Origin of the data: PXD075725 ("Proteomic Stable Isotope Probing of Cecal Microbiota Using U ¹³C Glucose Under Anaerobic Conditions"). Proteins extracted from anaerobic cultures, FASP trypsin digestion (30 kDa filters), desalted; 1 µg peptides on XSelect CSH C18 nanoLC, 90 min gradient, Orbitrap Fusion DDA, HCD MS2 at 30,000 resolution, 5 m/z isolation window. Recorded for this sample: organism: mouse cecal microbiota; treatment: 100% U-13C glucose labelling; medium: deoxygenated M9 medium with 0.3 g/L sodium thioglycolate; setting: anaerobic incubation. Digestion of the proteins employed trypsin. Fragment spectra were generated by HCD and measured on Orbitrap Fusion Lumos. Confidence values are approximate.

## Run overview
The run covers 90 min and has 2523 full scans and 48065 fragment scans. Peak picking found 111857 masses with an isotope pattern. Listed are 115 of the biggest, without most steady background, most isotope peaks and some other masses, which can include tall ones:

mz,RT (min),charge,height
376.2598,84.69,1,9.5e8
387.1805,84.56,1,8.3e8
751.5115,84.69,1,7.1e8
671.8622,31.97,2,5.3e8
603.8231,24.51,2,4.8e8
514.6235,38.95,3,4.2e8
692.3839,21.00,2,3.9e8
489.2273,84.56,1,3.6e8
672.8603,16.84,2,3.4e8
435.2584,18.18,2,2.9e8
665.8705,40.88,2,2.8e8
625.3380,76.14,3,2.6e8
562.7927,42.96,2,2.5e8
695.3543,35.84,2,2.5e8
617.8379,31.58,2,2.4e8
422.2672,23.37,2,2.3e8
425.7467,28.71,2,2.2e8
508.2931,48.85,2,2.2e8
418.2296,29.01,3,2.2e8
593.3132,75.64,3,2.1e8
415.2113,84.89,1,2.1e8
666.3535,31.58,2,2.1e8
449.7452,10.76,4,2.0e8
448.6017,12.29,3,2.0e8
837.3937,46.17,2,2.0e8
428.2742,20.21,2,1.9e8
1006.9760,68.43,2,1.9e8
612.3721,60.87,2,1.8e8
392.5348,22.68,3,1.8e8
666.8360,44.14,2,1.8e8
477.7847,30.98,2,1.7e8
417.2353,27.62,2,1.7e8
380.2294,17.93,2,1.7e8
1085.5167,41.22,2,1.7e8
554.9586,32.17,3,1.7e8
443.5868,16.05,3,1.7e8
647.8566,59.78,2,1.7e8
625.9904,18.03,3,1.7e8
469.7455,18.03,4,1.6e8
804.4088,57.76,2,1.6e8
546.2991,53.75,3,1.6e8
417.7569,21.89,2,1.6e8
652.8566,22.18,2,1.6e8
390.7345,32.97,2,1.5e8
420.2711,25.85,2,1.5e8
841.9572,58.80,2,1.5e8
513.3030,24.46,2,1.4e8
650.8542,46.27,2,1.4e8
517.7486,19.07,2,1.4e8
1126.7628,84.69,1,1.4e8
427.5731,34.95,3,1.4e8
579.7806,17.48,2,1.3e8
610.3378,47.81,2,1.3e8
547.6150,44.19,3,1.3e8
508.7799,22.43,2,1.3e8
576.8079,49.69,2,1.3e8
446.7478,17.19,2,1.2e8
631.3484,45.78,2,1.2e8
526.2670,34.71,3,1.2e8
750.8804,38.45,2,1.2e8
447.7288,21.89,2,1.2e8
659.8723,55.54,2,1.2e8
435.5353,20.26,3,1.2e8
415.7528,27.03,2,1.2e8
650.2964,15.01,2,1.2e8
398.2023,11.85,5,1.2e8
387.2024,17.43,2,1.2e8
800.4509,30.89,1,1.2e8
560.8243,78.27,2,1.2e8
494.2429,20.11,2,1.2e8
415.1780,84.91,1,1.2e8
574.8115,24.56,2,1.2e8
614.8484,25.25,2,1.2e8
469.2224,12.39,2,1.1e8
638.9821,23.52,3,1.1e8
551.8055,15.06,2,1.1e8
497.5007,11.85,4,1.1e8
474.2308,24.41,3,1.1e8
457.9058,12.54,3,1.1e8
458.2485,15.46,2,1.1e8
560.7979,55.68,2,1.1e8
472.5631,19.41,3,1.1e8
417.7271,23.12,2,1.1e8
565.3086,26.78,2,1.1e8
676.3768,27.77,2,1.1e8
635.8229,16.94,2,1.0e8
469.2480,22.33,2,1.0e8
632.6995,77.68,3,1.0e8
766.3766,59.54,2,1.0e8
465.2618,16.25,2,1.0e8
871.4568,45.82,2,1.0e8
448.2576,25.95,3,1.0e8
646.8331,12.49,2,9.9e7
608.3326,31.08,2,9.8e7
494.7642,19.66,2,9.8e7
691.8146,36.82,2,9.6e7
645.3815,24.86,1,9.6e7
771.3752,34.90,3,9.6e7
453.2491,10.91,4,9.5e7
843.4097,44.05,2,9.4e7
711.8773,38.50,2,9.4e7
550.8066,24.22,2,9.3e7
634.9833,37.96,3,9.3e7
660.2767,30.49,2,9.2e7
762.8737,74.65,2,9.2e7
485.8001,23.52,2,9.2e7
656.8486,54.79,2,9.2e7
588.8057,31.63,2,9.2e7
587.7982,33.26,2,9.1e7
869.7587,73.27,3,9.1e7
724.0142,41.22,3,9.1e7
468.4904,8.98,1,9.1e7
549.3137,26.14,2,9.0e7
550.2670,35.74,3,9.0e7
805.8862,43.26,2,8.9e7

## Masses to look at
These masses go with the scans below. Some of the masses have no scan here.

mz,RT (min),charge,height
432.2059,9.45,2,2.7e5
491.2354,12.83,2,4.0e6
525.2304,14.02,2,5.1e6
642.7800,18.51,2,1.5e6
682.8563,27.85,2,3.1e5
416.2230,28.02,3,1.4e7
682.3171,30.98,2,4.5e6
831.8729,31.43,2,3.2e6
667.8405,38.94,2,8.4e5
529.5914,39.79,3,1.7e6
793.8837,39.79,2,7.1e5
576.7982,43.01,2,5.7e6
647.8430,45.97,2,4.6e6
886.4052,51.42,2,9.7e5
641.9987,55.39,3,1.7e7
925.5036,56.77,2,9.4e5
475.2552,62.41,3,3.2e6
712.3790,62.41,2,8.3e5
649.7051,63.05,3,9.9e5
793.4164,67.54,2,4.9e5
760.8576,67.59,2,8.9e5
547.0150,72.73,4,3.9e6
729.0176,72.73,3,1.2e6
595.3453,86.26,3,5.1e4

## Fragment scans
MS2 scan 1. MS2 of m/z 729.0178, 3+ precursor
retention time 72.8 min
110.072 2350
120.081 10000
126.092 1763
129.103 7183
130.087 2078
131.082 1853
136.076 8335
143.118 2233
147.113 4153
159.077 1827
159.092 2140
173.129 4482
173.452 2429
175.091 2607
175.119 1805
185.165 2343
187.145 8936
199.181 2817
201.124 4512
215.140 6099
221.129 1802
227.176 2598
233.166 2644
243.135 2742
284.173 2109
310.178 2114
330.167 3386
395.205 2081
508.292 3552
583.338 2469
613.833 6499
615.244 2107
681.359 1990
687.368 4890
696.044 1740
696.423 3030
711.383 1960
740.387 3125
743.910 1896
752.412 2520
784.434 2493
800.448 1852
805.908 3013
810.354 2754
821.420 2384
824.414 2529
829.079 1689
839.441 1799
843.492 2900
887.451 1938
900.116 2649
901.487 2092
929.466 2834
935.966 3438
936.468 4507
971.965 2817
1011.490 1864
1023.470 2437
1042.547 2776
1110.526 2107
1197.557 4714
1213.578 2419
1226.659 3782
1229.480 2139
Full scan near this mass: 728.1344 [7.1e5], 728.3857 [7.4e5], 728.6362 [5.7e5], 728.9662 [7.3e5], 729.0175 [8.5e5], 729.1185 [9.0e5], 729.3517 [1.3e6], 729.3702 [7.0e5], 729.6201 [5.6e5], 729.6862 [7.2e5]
Ion assignments:
- 147.113: y1 +K
- 284.173: y2 +H
- 583.338: y4 +WL
- 696.423: y5 +L
- 843.492: y6 +F
- 971.965: y16++
- 243.135: b2 +IE
- 1229.480: b11
- 615.244: b11++
- 129.103: y1-H2O
- 130.087: y1-NH3
- 215.140: a2
- 330.167: int. TDL
- 110.072: immonium H
- 120.081: immonium F
- 159.092: immonium W
Likeliest peptide: IENTDHDGMTDLFLWLHK (0.90)

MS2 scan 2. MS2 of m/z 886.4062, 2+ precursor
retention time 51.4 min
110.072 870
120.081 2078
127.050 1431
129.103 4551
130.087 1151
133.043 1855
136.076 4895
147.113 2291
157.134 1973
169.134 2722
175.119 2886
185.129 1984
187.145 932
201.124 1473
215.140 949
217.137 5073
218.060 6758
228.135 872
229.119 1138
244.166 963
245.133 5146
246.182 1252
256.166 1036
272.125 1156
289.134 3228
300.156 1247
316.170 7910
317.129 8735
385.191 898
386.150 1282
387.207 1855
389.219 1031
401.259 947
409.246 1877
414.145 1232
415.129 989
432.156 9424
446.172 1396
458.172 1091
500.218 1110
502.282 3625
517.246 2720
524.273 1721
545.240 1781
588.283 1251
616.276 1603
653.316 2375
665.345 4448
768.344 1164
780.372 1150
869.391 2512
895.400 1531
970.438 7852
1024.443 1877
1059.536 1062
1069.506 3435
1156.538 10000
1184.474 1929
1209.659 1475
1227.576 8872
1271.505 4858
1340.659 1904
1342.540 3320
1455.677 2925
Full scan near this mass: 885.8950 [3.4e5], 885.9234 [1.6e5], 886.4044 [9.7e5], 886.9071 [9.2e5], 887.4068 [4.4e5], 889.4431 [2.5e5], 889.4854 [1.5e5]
Ion assignments:
- 147.113: y1 +K
- 246.182: y2 +V
- 409.246: y3 +Y
- 524.273: y4 +D
- 653.316: y5 +E
- 768.344: y6 +D
- 869.391: y7 +T
- 970.438: y8 +T
- 1069.506: y9 +V
- 1156.538: y10 +S
- 1227.576: y11 +A
- 1340.659: y12 +L
- 1455.677: y13 +D
- 218.060: b2 +C(+57.02)G
- 317.129: b3 +V
- 432.156: b4 +D
- 545.240: b5 +L
- 616.276: b6 +A
- 129.103: y1-H2O
- 130.087: y1-NH3
- 414.145: b4-H2O
- 133.043: a1
- 289.134: a3
- 517.246: a5
- 588.283: a6
- 157.134: int. LA-CO
- 185.129: int. LA
- 201.124: int. VT
- 229.119: int. DL
- 272.125: int. GVD
- 300.156: int. DLA
- 136.076: immonium Y
Likeliest peptide: C(+57.02)GVDLASVTTDEDYVK (0.99)

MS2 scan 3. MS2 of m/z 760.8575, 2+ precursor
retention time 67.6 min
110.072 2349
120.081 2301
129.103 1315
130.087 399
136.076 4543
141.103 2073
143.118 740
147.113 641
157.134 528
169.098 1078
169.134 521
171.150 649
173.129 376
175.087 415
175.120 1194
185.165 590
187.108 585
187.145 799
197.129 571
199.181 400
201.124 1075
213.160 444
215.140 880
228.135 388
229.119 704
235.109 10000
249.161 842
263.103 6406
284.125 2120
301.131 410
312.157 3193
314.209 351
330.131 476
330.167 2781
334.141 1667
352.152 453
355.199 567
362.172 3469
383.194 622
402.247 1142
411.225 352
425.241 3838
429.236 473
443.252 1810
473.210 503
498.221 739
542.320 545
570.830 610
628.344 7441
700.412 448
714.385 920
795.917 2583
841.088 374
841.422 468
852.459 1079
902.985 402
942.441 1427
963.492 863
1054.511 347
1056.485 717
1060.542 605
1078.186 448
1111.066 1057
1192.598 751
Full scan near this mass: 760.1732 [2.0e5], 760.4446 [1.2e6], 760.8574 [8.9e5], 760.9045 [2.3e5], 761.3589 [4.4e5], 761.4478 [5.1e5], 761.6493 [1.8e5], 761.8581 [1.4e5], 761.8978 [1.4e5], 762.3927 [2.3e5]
Ion assignments:
- 147.113: y1 +K
- 942.441: y8
- 1056.485: y9 +N
- 352.152: b3 +STY
- 129.103: y1-H2O
- 130.087: y1-NH3
- 334.141: b3-H2O
- 120.081: immonium F
- 136.076: immonium Y
Likeliest peptide: STYINPMTDFGFK (0.65)

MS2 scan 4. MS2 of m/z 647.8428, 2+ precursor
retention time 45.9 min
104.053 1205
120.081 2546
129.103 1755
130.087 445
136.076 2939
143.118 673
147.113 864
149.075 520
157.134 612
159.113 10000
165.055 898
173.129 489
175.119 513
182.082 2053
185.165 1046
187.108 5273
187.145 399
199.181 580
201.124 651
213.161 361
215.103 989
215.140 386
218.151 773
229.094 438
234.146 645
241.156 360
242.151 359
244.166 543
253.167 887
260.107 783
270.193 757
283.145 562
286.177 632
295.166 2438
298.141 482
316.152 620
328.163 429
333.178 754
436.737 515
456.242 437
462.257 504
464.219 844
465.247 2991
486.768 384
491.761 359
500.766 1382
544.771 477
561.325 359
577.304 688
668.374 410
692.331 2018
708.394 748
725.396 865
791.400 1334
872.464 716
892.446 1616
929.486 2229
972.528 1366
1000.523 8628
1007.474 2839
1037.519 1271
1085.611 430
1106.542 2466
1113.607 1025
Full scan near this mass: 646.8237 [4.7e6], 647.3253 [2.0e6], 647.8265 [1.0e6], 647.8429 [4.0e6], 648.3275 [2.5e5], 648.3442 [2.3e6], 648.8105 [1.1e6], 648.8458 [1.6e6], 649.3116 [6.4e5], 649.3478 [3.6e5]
Ion assignments:
- 182.082: y1 +Y
- 295.166: y2 +I
- 270.193: b2 +IR
- 668.374: b6
- 725.396: b7 +G
- 872.464: b8 +F
- 436.737: b8++
- 929.486: b9 +G
- 465.247: b9++
- 1000.523: b10 +A
- 500.766: b10++
- 1113.607: b11 +I
- 253.167: b2-NH3
- 456.242: b9-H2O++
- 491.761: b10-H2O++
- 972.528: a10
- 1085.611: a11
- 242.151: int. GAI
- 298.141: int. PEA
- 120.081: immonium F
- 136.076: immonium Y
Likeliest peptide: IRPEATGFGAIY (0.45); IRPEATGFGALY (0.45); LRPEATGFGALY (0.10)
Leucine and isoleucine cannot be told apart here.

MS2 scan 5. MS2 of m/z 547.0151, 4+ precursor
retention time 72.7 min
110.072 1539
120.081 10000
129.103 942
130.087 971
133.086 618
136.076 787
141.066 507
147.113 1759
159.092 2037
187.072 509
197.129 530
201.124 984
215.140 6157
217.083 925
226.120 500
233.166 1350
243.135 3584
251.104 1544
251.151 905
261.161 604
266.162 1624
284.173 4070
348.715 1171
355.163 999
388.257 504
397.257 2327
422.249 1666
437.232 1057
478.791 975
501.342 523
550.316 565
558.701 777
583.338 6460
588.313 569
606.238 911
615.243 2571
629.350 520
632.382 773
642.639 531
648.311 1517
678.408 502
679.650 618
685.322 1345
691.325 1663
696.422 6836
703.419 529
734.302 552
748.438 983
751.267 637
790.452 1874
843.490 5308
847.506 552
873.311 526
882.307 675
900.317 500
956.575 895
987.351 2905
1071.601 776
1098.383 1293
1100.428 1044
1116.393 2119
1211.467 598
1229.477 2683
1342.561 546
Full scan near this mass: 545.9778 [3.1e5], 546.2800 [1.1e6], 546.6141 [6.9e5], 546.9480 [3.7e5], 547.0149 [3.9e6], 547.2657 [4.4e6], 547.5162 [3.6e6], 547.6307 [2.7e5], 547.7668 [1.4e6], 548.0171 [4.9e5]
Same neutral mass as scan 1, in a different charge state and at about the same time. Recurring here: that scan's b2, b11, b11++, y1, y2, y4, y5 and y6.
Ion assignments:
- 147.113: y1 +K
- 284.173: y2 +H
- 397.257: y3 +L
- 583.338: y4 +W
- 696.422: y5 +L
- 348.715: y5++
- 843.490: y6 +F
- 422.249: y6++
- 956.575: y7 +L
- 478.791: y7++
- 1071.601: y8 +D
- 648.311: y16+++
- 691.325: y17+++ +E
- 243.135: b2 +IE
- 1229.477: b11
- 615.243: b11++
- 1342.561: b12 +L
- 129.103: y1-H2O
- 130.087: y1-NH3
- 266.162: y2-H2O
- 1211.467: b11-H2O
- 606.238: b11-H2O++
- 215.140: a2
- 217.083: int. TD
- 233.166: int. LF-CO
- 251.151: int. LH
- 261.161: int. LF
- 437.232: int. WLH
- 550.316: int. LWLH
- 110.072: immonium H
- 120.081: immonium F
- 159.092: immonium W
Likeliest peptide: IENTDHDGMTDLFLWLHK (0.99)

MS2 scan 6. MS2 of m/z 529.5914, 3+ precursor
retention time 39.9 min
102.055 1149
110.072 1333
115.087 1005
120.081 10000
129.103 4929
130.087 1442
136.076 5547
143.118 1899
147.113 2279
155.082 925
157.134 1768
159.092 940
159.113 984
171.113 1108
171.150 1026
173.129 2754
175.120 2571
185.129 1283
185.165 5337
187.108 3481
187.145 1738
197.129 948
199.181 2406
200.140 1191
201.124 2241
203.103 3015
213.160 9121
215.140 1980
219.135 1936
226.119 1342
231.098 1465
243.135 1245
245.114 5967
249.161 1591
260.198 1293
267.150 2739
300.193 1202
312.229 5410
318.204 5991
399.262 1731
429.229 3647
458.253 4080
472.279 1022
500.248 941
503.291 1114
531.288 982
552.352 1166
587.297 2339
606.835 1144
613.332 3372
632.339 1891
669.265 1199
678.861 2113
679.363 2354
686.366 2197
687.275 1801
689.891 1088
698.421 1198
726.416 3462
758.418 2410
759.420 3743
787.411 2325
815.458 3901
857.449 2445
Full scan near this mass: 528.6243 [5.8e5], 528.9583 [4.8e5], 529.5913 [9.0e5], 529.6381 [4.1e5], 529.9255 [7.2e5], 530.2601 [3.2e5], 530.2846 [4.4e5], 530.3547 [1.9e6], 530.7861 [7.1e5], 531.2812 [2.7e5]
Ion assignments:
- 175.120: y1 +R
- 458.253: y3 +PW
- 587.297: y4 +E
- 686.366: y5 +V
- 787.411: y6 +T
- 687.275: b6
- 669.265: b6-H2O
- 102.055: immonium E
- 110.072: immonium H
- 120.081: immonium F
- 159.092: immonium W
Likeliest peptide: FHDGETITVEPWR (0.99)
Probable second peptide in the scan: RDDLLLPQETLNR/3 at m/z 528.29, with b4 500.248, b5 613.332, y5 632.339, b6 726.416, y7 857.449

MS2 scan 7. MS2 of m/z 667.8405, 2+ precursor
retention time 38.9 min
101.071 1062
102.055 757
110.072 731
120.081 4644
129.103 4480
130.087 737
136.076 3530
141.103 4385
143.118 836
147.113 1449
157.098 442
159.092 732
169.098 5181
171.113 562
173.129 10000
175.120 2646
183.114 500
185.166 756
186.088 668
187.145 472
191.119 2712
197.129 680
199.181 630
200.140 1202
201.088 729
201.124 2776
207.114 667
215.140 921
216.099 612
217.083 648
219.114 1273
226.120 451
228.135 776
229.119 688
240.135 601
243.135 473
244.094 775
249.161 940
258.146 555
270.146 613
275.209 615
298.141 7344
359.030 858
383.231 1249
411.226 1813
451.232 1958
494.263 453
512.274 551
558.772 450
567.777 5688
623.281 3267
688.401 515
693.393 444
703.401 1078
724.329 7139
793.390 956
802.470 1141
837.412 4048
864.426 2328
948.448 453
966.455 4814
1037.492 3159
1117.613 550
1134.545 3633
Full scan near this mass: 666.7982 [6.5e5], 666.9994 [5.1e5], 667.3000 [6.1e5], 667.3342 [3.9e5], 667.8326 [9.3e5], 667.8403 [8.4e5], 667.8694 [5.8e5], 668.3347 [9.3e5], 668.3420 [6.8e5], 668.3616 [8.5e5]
Ion assignments:
- 175.120: y1 +R
- 793.390: y7
- 864.426: y8 +A
- 157.098: b2 +VG
- 226.120: b3-H2O
- 129.103: a2
- 102.055: immonium E
Likeliest peptide: VGSNIASEIGTMR (0.45); VGSNIASELGTMR (0.45)
Leucine and isoleucine cannot be told apart here.

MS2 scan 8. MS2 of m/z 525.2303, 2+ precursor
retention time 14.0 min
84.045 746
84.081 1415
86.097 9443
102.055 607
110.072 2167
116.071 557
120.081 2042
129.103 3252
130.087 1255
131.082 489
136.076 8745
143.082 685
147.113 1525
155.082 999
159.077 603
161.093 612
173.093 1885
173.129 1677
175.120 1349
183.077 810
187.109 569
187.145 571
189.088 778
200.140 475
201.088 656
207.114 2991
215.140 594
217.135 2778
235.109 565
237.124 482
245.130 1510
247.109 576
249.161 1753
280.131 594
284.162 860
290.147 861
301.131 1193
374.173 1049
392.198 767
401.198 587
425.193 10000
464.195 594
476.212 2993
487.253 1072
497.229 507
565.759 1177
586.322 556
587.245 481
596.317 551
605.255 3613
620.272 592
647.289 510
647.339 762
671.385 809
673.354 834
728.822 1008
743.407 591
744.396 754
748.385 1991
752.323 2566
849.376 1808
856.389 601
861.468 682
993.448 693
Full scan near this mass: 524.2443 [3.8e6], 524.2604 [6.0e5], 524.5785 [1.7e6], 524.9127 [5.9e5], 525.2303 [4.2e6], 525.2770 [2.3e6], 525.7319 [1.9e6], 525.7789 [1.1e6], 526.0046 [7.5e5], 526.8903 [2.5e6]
Ion assignments:
- 175.120: y1 +R
- 290.147: y2 +D
- 476.212: y4 +GE
- 605.255: y5 +E
- 752.323: y6 +F
- 849.376: y7 +P
- 425.193: y7++
- 201.088: b2 +EA
- 587.245: y5-H2O
- 183.077: b2-H2O
- 280.131: b3-H2O
- 102.055: a1
- 173.093: a2
- 374.173: int. PFE
- 84.045: immonium E-H2O
- 120.081: immonium F
Likeliest peptide: EAPFEGEDR (0.99)

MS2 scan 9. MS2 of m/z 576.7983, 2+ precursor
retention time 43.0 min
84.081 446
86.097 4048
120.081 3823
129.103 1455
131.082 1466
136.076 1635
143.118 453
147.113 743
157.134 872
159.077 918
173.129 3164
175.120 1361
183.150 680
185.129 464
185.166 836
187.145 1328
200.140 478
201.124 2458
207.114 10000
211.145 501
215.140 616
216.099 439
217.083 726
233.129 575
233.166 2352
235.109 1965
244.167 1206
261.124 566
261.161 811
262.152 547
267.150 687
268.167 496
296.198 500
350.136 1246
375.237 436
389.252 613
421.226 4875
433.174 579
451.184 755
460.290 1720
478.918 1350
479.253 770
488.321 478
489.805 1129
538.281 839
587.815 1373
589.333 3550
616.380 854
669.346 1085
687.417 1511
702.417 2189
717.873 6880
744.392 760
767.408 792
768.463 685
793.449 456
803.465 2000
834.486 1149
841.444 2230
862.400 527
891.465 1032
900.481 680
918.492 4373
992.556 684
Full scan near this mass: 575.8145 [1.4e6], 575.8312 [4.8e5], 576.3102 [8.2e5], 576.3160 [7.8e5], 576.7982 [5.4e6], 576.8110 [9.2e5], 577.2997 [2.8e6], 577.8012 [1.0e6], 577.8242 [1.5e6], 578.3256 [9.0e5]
Ion assignments:
- 175.120: y1 +R
- 389.252: y3 +TI
- 460.290: y4 +A
- 589.333: y5 +E
- 702.417: y6 +L
- 803.465: y7 +T
- 918.492: y8 +D
- 235.109: b2 +SF
- 350.136: b3 +D
- 451.184: b4 +T
- 900.481: y8-H2O
- 433.174: b4-H2O
- 207.114: a2
- 187.145: int. TL-CO
- 215.140: int. TL
- 217.083: int. DT
- 86.097: immonium L/I
- 120.081: immonium F
Likeliest peptide: SFDTLEATIR (0.99)
Probable second peptide in the scan: SAGTFAQLISR/2 at m/z 575.81, with b2 159.077, b3 216.099, y2 262.152, y3 375.237, y4 488.321, y5 616.380, y6 687.417, y7 834.486, y9 992.556

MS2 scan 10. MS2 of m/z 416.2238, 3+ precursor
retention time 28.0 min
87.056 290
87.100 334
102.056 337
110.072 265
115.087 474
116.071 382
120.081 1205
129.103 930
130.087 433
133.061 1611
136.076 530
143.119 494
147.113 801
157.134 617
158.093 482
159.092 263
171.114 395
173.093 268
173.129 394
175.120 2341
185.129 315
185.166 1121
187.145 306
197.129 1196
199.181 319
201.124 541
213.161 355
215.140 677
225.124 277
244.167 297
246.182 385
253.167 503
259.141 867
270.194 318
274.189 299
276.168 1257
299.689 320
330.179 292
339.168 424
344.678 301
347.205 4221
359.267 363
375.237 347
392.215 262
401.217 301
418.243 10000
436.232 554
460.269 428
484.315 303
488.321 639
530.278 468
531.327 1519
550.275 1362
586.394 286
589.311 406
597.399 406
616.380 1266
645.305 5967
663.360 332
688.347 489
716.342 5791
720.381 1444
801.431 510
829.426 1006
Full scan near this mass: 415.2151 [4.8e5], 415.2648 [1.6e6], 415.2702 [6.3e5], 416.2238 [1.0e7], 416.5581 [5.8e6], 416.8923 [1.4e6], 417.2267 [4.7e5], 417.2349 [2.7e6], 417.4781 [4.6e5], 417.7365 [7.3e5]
Ion assignments: -
Likeliest peptide: not identified

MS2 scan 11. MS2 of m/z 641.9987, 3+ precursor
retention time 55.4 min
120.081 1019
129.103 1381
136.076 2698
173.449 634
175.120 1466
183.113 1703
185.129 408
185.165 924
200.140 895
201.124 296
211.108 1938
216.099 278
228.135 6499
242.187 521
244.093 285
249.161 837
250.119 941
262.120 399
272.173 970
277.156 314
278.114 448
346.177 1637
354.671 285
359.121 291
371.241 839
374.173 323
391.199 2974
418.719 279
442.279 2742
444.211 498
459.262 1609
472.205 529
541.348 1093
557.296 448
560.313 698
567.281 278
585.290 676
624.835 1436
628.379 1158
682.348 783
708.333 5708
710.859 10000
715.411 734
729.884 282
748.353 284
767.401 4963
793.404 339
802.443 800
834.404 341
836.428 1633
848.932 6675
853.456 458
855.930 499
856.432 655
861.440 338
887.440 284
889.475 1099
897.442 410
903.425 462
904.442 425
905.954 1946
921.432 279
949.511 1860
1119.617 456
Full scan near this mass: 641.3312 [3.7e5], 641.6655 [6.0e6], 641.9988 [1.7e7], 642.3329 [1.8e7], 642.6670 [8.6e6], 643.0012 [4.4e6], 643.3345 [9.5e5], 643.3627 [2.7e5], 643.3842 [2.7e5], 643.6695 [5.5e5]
Ion assignments:
- 175.120: y1 +R
- 708.333: y6
- 354.671: y6++
- 836.428: y7 +K
- 418.719: y7++
- 949.511: y8 +L
- 1119.617: y10 +GI
- 560.313: y10++
- 624.835: y11++ +E
- 682.348: y12++ +D
- 710.859: y13++ +G
- 767.401: y14++ +L
- 848.932: y15++ +Y
- 905.954: y16++ +N
- 228.135: b2 +LN
- 391.199: b3 +Y
- 897.442: y16-NH3++
- 211.108: b2-NH3
- 374.173: b3-NH3
- 200.140: a2
- 242.187: int. LK
- 249.161: int. YL-CO
- 250.119: int. NY-CO
- 277.156: int. YL
- 278.114: int. NY
- 359.121: int. GDEG
- 120.081: immonium F
- 136.076: immonium Y
Likeliest peptide: LNYLGDEGILKPSSFDR (0.99)

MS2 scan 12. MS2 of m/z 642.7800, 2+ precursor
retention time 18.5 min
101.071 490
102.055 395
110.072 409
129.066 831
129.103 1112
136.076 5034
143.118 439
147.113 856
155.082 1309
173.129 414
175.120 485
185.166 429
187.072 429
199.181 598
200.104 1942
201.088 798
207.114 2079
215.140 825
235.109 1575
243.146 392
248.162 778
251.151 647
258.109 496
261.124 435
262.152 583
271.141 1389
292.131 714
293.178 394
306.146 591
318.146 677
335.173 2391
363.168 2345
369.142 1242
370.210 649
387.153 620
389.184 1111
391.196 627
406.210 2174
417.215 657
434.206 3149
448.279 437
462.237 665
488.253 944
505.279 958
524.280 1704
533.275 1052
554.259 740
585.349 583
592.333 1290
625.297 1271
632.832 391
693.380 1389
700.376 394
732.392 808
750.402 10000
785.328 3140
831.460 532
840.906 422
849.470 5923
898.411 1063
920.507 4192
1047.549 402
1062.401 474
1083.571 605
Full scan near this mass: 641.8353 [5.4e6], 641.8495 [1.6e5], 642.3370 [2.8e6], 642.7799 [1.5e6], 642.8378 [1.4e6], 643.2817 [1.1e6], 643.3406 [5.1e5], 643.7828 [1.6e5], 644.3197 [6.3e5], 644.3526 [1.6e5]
Ion assignments:
- 175.120: y1 +R
- 262.152: y2 +S
- 391.196: y3 +E
- 554.259: y4 +Y
- 625.297: y5 +A
- 785.328: y6 +C(+57.02)
- 898.411: y7 +I
- 187.072: b2 +EG
- 258.109: b3 +A
- 387.153: b4 +E
- 369.142: b4-H2O
- 102.055: a1
- 136.076: immonium Y
Likeliest peptide: EGAEIC(+57.02)AYESR (0.99)

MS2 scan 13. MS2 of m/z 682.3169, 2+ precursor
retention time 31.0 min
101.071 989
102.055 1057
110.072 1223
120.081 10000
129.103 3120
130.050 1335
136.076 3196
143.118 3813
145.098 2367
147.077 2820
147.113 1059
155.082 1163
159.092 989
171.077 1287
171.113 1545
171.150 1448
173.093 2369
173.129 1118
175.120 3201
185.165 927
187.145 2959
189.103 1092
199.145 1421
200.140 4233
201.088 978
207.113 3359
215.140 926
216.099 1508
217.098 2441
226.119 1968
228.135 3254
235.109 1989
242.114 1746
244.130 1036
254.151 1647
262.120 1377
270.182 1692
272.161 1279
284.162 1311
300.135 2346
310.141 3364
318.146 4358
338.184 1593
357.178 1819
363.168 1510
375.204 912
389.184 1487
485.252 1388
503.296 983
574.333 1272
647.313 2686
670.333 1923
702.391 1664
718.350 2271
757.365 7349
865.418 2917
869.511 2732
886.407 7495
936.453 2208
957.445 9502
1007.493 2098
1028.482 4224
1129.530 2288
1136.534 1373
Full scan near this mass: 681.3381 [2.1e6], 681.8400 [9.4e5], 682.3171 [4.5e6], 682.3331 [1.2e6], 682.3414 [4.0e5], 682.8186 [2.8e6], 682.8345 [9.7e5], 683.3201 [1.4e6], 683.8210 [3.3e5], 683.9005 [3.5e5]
Ion assignments:
- 175.120: y1 +R
- 338.184: y2 +Y
- 485.252: y3 +F
- 670.333: y5 +NA
- 757.365: y6 +S
- 886.407: y7 +E
- 957.445: y8 +A
- 1028.482: y9 +A
- 1129.530: y10 +T
- 235.109: b2 +FS
- 217.098: b2-H2O
- 318.146: b3-H2O
- 389.184: b4-H2O
- 207.113: a2
- 145.098: int. TA-CO
- 155.082: int. TA-H2O
- 173.093: int. TA
- 201.088: int. AE
- 226.119: int. TAA-H2O
- 244.130: int. TAA
- 102.055: immonium E
- 120.081: immonium F
- 136.076: immonium Y
Likeliest peptide: FSTAAESNAFYR (0.99)

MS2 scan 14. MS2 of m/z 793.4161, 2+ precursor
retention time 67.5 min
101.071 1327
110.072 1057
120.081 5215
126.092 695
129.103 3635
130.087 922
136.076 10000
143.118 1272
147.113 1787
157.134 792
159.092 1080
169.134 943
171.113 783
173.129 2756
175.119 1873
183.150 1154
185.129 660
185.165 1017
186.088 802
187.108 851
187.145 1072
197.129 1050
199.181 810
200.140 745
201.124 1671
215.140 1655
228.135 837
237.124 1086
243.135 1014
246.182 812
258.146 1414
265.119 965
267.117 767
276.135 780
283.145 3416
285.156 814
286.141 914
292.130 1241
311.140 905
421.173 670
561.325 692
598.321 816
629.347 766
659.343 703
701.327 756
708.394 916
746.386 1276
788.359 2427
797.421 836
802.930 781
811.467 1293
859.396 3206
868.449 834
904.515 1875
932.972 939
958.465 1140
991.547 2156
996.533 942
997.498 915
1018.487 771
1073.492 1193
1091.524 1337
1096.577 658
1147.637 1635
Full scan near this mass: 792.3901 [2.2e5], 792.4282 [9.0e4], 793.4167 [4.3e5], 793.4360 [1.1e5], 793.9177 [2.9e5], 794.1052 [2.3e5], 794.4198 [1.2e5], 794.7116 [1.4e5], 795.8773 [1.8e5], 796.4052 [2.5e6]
Ion assignments:
- 147.113: y1 +K
- 246.182: y2 +V
- 561.325: y5 +SID
- 708.394: y6 +F
- 904.515: y8 +PV
- 991.547: y9 +S
- 1147.637: y11 +GV
- 311.140: b2 +YF
- 129.103: y1-H2O
- 130.087: y1-NH3
- 629.347: y12-H2O++
- 283.145: a2
- 285.156: int. QGV
- 659.343: int. PVFSID
- 101.071: immonium Q
- 120.081: immonium F
- 136.076: immonium Y
Likeliest peptide: YFQGVSPVFSIDVK (0.99)

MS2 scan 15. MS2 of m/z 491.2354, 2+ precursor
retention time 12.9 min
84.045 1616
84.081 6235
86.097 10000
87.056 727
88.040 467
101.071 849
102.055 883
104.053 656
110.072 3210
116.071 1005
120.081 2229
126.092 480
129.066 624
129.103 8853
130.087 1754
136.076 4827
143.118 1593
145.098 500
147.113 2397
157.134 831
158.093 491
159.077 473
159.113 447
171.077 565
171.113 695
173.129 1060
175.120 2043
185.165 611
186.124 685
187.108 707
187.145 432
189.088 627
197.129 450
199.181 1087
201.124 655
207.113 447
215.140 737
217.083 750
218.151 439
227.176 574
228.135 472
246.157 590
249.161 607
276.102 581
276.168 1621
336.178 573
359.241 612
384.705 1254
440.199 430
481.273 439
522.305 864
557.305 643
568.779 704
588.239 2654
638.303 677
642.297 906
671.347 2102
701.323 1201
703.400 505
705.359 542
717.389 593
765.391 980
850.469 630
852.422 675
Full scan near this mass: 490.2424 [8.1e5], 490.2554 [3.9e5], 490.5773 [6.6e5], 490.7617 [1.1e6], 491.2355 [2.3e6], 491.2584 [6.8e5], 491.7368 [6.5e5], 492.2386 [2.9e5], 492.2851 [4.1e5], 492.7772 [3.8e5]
Ion assignments:
- 175.120: y1 +R
- 246.157: y2 +A
- 359.241: y3 +L
- 522.305: y4 +Y
- 765.391: y6 +NE
- 217.083: b2 +TD
- 158.093: y1-NH3
- 189.088: a2
- 84.045: immonium E-H2O
- 86.097: immonium L/I
- 87.056: immonium N
- 88.040: immonium D
- 102.055: immonium E
- 136.076: immonium Y
Likeliest peptide: TDNEYLAR (0.98)

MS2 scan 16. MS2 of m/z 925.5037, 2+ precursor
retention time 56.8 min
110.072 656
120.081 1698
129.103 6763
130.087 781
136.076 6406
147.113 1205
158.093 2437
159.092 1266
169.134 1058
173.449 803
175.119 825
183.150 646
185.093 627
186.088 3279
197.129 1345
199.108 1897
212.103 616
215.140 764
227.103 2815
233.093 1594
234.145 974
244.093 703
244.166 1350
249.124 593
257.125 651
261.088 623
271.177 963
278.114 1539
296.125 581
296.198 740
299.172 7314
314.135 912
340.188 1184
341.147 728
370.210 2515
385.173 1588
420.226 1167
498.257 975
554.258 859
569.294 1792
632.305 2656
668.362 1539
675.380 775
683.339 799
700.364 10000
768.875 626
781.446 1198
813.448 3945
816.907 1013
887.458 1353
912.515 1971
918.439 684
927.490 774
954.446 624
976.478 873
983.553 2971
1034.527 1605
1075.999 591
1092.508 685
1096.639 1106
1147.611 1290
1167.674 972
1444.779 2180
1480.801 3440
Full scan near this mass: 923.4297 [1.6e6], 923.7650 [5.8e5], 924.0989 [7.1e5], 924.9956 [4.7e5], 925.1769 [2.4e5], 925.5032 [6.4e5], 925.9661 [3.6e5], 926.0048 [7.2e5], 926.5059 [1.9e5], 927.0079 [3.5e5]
Ion assignments:
- 147.113: y1 +K
- 700.364: y6
- 813.448: y7 +I
- 912.515: y8 +V
- 983.553: y9 +A
- 1096.639: y10 +I
- 1167.674: y11 +A
- 1480.801: y14 +PSE
- 186.088: b2 +NA
- 299.172: b3 +L
- 370.210: b4 +A
- 683.339: b7 +PSE
- 129.103: y1-H2O
- 130.087: y1-NH3
- 158.093: a2
- 271.177: a3
- 185.093: int. PS
- 212.103: int. PN
- 244.093: int. NE
- 296.125: int. PSE-H2O
- 314.135: int. PSE
- 341.147: int. PNE
- 385.173: int. APSE
- 498.257: int. PSEAI
- 554.258: int. PNENV
- 569.294: int. PSEAIA
Likeliest peptide: NALAPSEAIAVIPNENVK (0.99)
Probable second peptide in the scan: EFKPTVIFPDTATNRL/2 at m/z 925.00, with y6 675.380, y8 887.458, y9 1034.527, y10 1147.611, y13 1444.779

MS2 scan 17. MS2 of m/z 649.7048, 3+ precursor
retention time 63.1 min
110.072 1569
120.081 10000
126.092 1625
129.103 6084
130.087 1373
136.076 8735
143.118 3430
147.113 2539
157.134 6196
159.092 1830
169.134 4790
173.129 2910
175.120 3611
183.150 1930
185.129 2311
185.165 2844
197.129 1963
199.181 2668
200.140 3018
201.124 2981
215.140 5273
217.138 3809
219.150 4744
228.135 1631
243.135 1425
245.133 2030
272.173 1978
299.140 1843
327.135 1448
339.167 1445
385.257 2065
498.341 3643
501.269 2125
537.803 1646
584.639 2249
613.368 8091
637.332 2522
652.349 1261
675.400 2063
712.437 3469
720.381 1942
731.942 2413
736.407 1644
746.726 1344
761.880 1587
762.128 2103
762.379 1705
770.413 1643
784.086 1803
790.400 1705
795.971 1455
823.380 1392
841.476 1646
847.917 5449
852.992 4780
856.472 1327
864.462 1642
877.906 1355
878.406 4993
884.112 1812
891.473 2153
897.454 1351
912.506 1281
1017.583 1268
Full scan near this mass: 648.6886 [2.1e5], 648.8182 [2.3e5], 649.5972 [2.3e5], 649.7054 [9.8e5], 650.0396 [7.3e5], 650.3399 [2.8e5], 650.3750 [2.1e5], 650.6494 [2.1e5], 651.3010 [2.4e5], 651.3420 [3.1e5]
Ion assignments: -
Likeliest peptide: unidentified

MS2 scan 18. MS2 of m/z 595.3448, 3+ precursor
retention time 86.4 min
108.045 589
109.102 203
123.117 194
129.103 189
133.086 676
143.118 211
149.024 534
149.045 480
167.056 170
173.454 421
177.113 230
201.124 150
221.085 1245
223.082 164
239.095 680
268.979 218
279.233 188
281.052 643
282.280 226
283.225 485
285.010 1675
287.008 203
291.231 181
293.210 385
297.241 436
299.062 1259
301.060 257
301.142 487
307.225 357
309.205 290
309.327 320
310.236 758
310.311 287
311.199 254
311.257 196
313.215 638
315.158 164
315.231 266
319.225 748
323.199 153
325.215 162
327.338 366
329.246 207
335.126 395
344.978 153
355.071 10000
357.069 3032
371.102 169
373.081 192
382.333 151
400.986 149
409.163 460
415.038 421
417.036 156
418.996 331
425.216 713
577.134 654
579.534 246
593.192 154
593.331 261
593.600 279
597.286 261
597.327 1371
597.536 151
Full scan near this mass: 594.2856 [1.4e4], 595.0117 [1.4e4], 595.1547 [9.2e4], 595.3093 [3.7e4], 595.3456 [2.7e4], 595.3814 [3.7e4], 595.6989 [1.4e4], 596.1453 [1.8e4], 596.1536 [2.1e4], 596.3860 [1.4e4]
Ion assignments: -
Likeliest peptide: no peptide assigned

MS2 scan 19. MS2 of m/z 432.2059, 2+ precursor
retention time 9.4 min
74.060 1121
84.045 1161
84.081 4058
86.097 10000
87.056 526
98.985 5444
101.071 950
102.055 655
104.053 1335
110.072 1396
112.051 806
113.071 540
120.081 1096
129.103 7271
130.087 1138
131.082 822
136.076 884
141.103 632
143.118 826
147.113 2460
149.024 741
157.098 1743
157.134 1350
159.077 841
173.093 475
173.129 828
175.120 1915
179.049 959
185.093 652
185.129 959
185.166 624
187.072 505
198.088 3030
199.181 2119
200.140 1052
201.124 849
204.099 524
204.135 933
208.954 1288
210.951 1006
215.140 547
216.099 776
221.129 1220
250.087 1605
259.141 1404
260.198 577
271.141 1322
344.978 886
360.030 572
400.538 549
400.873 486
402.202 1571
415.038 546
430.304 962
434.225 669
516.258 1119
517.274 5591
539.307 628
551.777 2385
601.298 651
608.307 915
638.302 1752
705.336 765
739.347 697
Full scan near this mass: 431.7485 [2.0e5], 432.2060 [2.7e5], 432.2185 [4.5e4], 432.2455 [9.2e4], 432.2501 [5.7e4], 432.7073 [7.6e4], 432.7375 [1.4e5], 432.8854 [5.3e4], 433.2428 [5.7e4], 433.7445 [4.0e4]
Ion assignments: -
Likeliest peptide: unassigned

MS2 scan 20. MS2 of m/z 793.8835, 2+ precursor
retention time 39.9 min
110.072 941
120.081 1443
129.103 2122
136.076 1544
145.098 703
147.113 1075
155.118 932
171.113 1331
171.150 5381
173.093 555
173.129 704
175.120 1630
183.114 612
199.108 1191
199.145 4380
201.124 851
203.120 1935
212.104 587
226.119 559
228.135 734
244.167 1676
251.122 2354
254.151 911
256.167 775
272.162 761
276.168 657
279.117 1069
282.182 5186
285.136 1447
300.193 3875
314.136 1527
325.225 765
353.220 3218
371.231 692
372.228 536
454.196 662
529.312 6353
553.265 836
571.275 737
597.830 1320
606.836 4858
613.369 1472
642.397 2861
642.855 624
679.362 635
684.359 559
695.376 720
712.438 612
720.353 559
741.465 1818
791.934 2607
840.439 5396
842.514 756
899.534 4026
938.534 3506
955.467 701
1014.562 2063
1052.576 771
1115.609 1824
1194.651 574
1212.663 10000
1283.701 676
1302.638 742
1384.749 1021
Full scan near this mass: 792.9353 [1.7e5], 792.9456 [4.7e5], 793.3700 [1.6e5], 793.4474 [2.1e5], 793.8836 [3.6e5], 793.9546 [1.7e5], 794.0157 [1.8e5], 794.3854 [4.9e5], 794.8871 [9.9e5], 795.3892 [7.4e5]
Ion assignments:
- 175.120: y1 +R
- 1302.638: y11
- 720.353: y12++ +H
- 285.136: b2 +FH
- 110.072: immonium H
- 120.081: immonium F
Likeliest peptide: FHDGETITVEPWR (0.90)

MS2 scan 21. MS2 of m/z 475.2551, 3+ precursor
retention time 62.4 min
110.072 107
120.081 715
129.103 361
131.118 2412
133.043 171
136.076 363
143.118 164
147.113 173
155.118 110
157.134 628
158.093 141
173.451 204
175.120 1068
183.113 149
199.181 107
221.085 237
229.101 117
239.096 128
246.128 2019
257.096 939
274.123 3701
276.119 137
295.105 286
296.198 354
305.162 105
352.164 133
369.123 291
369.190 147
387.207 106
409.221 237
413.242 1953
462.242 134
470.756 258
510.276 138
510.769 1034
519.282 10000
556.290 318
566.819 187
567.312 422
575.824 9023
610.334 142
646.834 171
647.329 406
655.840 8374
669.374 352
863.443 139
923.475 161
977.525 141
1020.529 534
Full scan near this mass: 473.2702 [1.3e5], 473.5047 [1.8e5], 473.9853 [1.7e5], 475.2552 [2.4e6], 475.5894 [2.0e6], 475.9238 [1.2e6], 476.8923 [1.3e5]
Ion assignments:
- 175.120: y1 +R
- 409.221: y3 +SF
- 556.290: y4 +F
- 669.374: y5 +I
- 413.242: y6++ +R
- 470.756: y7++ +D
- 519.282: y8++ +P
- 575.824: y9++ +I
- 655.840: y10++ +C(+57.02)
- 274.123: b2 +LC(+57.02)
- 387.207: b3 +I
- 158.093: y1-NH3
- 305.162: y2-NH3
- 923.475: y7-NH3
- 462.242: y7-NH3++
- 1020.529: y8-NH3
- 510.276: y8-H2O++
- 510.769: y8-NH3++
- 566.819: y9-H2O++
- 567.312: y9-NH3++
- 646.834: y10-H2O++
- 647.329: y10-NH3++
- 246.128: a2
- 369.190: int. PDR
- 120.081: immonium F
- 133.043: immonium C(cam)
Likeliest peptide: LC(+57.02)IPDRIFSFR (0.99)

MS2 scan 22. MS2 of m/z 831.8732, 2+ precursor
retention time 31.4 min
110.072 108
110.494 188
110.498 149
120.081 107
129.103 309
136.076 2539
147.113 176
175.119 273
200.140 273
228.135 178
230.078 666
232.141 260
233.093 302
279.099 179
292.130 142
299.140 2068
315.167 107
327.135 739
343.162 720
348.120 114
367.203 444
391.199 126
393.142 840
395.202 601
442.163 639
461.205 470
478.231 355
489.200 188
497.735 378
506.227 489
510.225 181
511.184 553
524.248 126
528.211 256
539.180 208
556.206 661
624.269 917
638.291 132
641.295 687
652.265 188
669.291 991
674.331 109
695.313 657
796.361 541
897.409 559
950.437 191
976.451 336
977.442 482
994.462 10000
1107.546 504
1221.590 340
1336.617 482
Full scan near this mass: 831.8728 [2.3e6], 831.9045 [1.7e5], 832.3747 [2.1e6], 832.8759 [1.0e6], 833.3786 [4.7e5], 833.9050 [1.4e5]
Ion assignments:
- 175.119: y1 +R
- 232.141: y2 +G
- 395.202: y3 +Y
- 524.248: y4 +E
- 638.291: y5 +N
- 695.313: y6 +G
- 796.361: y7 +T
- 897.409: y8 +T
- 994.462: y9 +P
- 497.735: y9++
- 1107.546: y10 +L
- 1221.590: y11 +N
- 1336.617: y12 +D
- 327.135: b2 +YY
- 442.163: b3 +D
- 556.206: b4 +N
- 669.291: b5 +L
- 976.451: y9-H2O
- 977.442: y9-NH3
- 539.180: b4-NH3
- 652.265: b5-NH3
- 950.437: b8-H2O
- 299.140: a2
- 528.211: a4
- 641.295: a5
- 200.140: int. NL-CO
- 228.135: int. NL
- 230.078: int. DN
- 279.099: int. YD
- 343.162: int. DNL
- 393.142: int. YDN
- 506.227: int. YDNL
- 136.076: immonium Y
Likeliest peptide: YYDNLPTTGNEYGR (0.99)

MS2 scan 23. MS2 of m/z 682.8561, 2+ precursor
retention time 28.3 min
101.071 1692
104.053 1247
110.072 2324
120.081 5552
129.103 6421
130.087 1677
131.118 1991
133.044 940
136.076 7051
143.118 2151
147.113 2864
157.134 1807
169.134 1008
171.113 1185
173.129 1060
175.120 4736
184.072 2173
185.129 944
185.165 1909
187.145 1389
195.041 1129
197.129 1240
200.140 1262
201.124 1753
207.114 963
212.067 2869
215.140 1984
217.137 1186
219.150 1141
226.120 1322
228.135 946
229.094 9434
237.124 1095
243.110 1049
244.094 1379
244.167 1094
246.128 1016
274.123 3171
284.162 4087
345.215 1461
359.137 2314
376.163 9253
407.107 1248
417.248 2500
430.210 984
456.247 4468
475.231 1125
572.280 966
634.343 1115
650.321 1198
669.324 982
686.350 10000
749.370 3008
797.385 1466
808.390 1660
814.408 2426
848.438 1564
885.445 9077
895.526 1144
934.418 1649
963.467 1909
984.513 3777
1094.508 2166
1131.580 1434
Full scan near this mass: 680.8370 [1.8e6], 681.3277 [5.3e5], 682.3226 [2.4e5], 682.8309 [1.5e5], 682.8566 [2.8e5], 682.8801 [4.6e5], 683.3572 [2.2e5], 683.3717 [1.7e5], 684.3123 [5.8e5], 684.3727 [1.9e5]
Ion assignments:
- 147.113: y1 +K
- 201.124: b2 +IS
- 456.247: b5 +GTP
- 129.103: y1-H2O
- 130.087: y1-NH3
- 173.129: a2
- 136.076: immonium Y
Likeliest peptide: ISGTPSPSSALYGK (0.55)

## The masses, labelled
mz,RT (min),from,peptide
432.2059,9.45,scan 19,unknown
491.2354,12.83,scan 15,TDNEYLAR
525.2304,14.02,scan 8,EAPFEGEDR
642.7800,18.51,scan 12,EGAEIC(+57.02)AYESR
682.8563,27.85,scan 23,ISGTPSPSSALYGK (uncertain)
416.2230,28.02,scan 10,unknown
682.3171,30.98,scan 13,FSTAAESNAFYR
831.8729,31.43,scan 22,YYDNLPTTGNEYGR
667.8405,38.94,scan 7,VGSNIASEIGTMR (I or L uncertain)
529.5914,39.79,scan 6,FHDGETITVEPWR
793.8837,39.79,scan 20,FHDGETITVEPWR
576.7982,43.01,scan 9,SFDTLEATIR
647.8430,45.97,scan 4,IRPEATGFGAIY (I or L uncertain)
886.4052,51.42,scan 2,C(+57.02)GVDLASVTTDEDYVK
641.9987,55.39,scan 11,LNYLGDEGILKPSSFDR
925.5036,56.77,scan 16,NALAPSEAIAVIPNENVK
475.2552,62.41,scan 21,LC(+57.02)IPDRIFSFR
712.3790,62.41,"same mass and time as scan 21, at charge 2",LC(+57.02)IPDRIFSFR
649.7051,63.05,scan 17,unknown
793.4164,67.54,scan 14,YFQGVSPVFSIDVK
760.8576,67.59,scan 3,STYINPMTDFGFK (uncertain)
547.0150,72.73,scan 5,IENTDHDGMTDLFLWLHK
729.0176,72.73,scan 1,IENTDHDGMTDLFLWLHK
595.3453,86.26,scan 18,unknown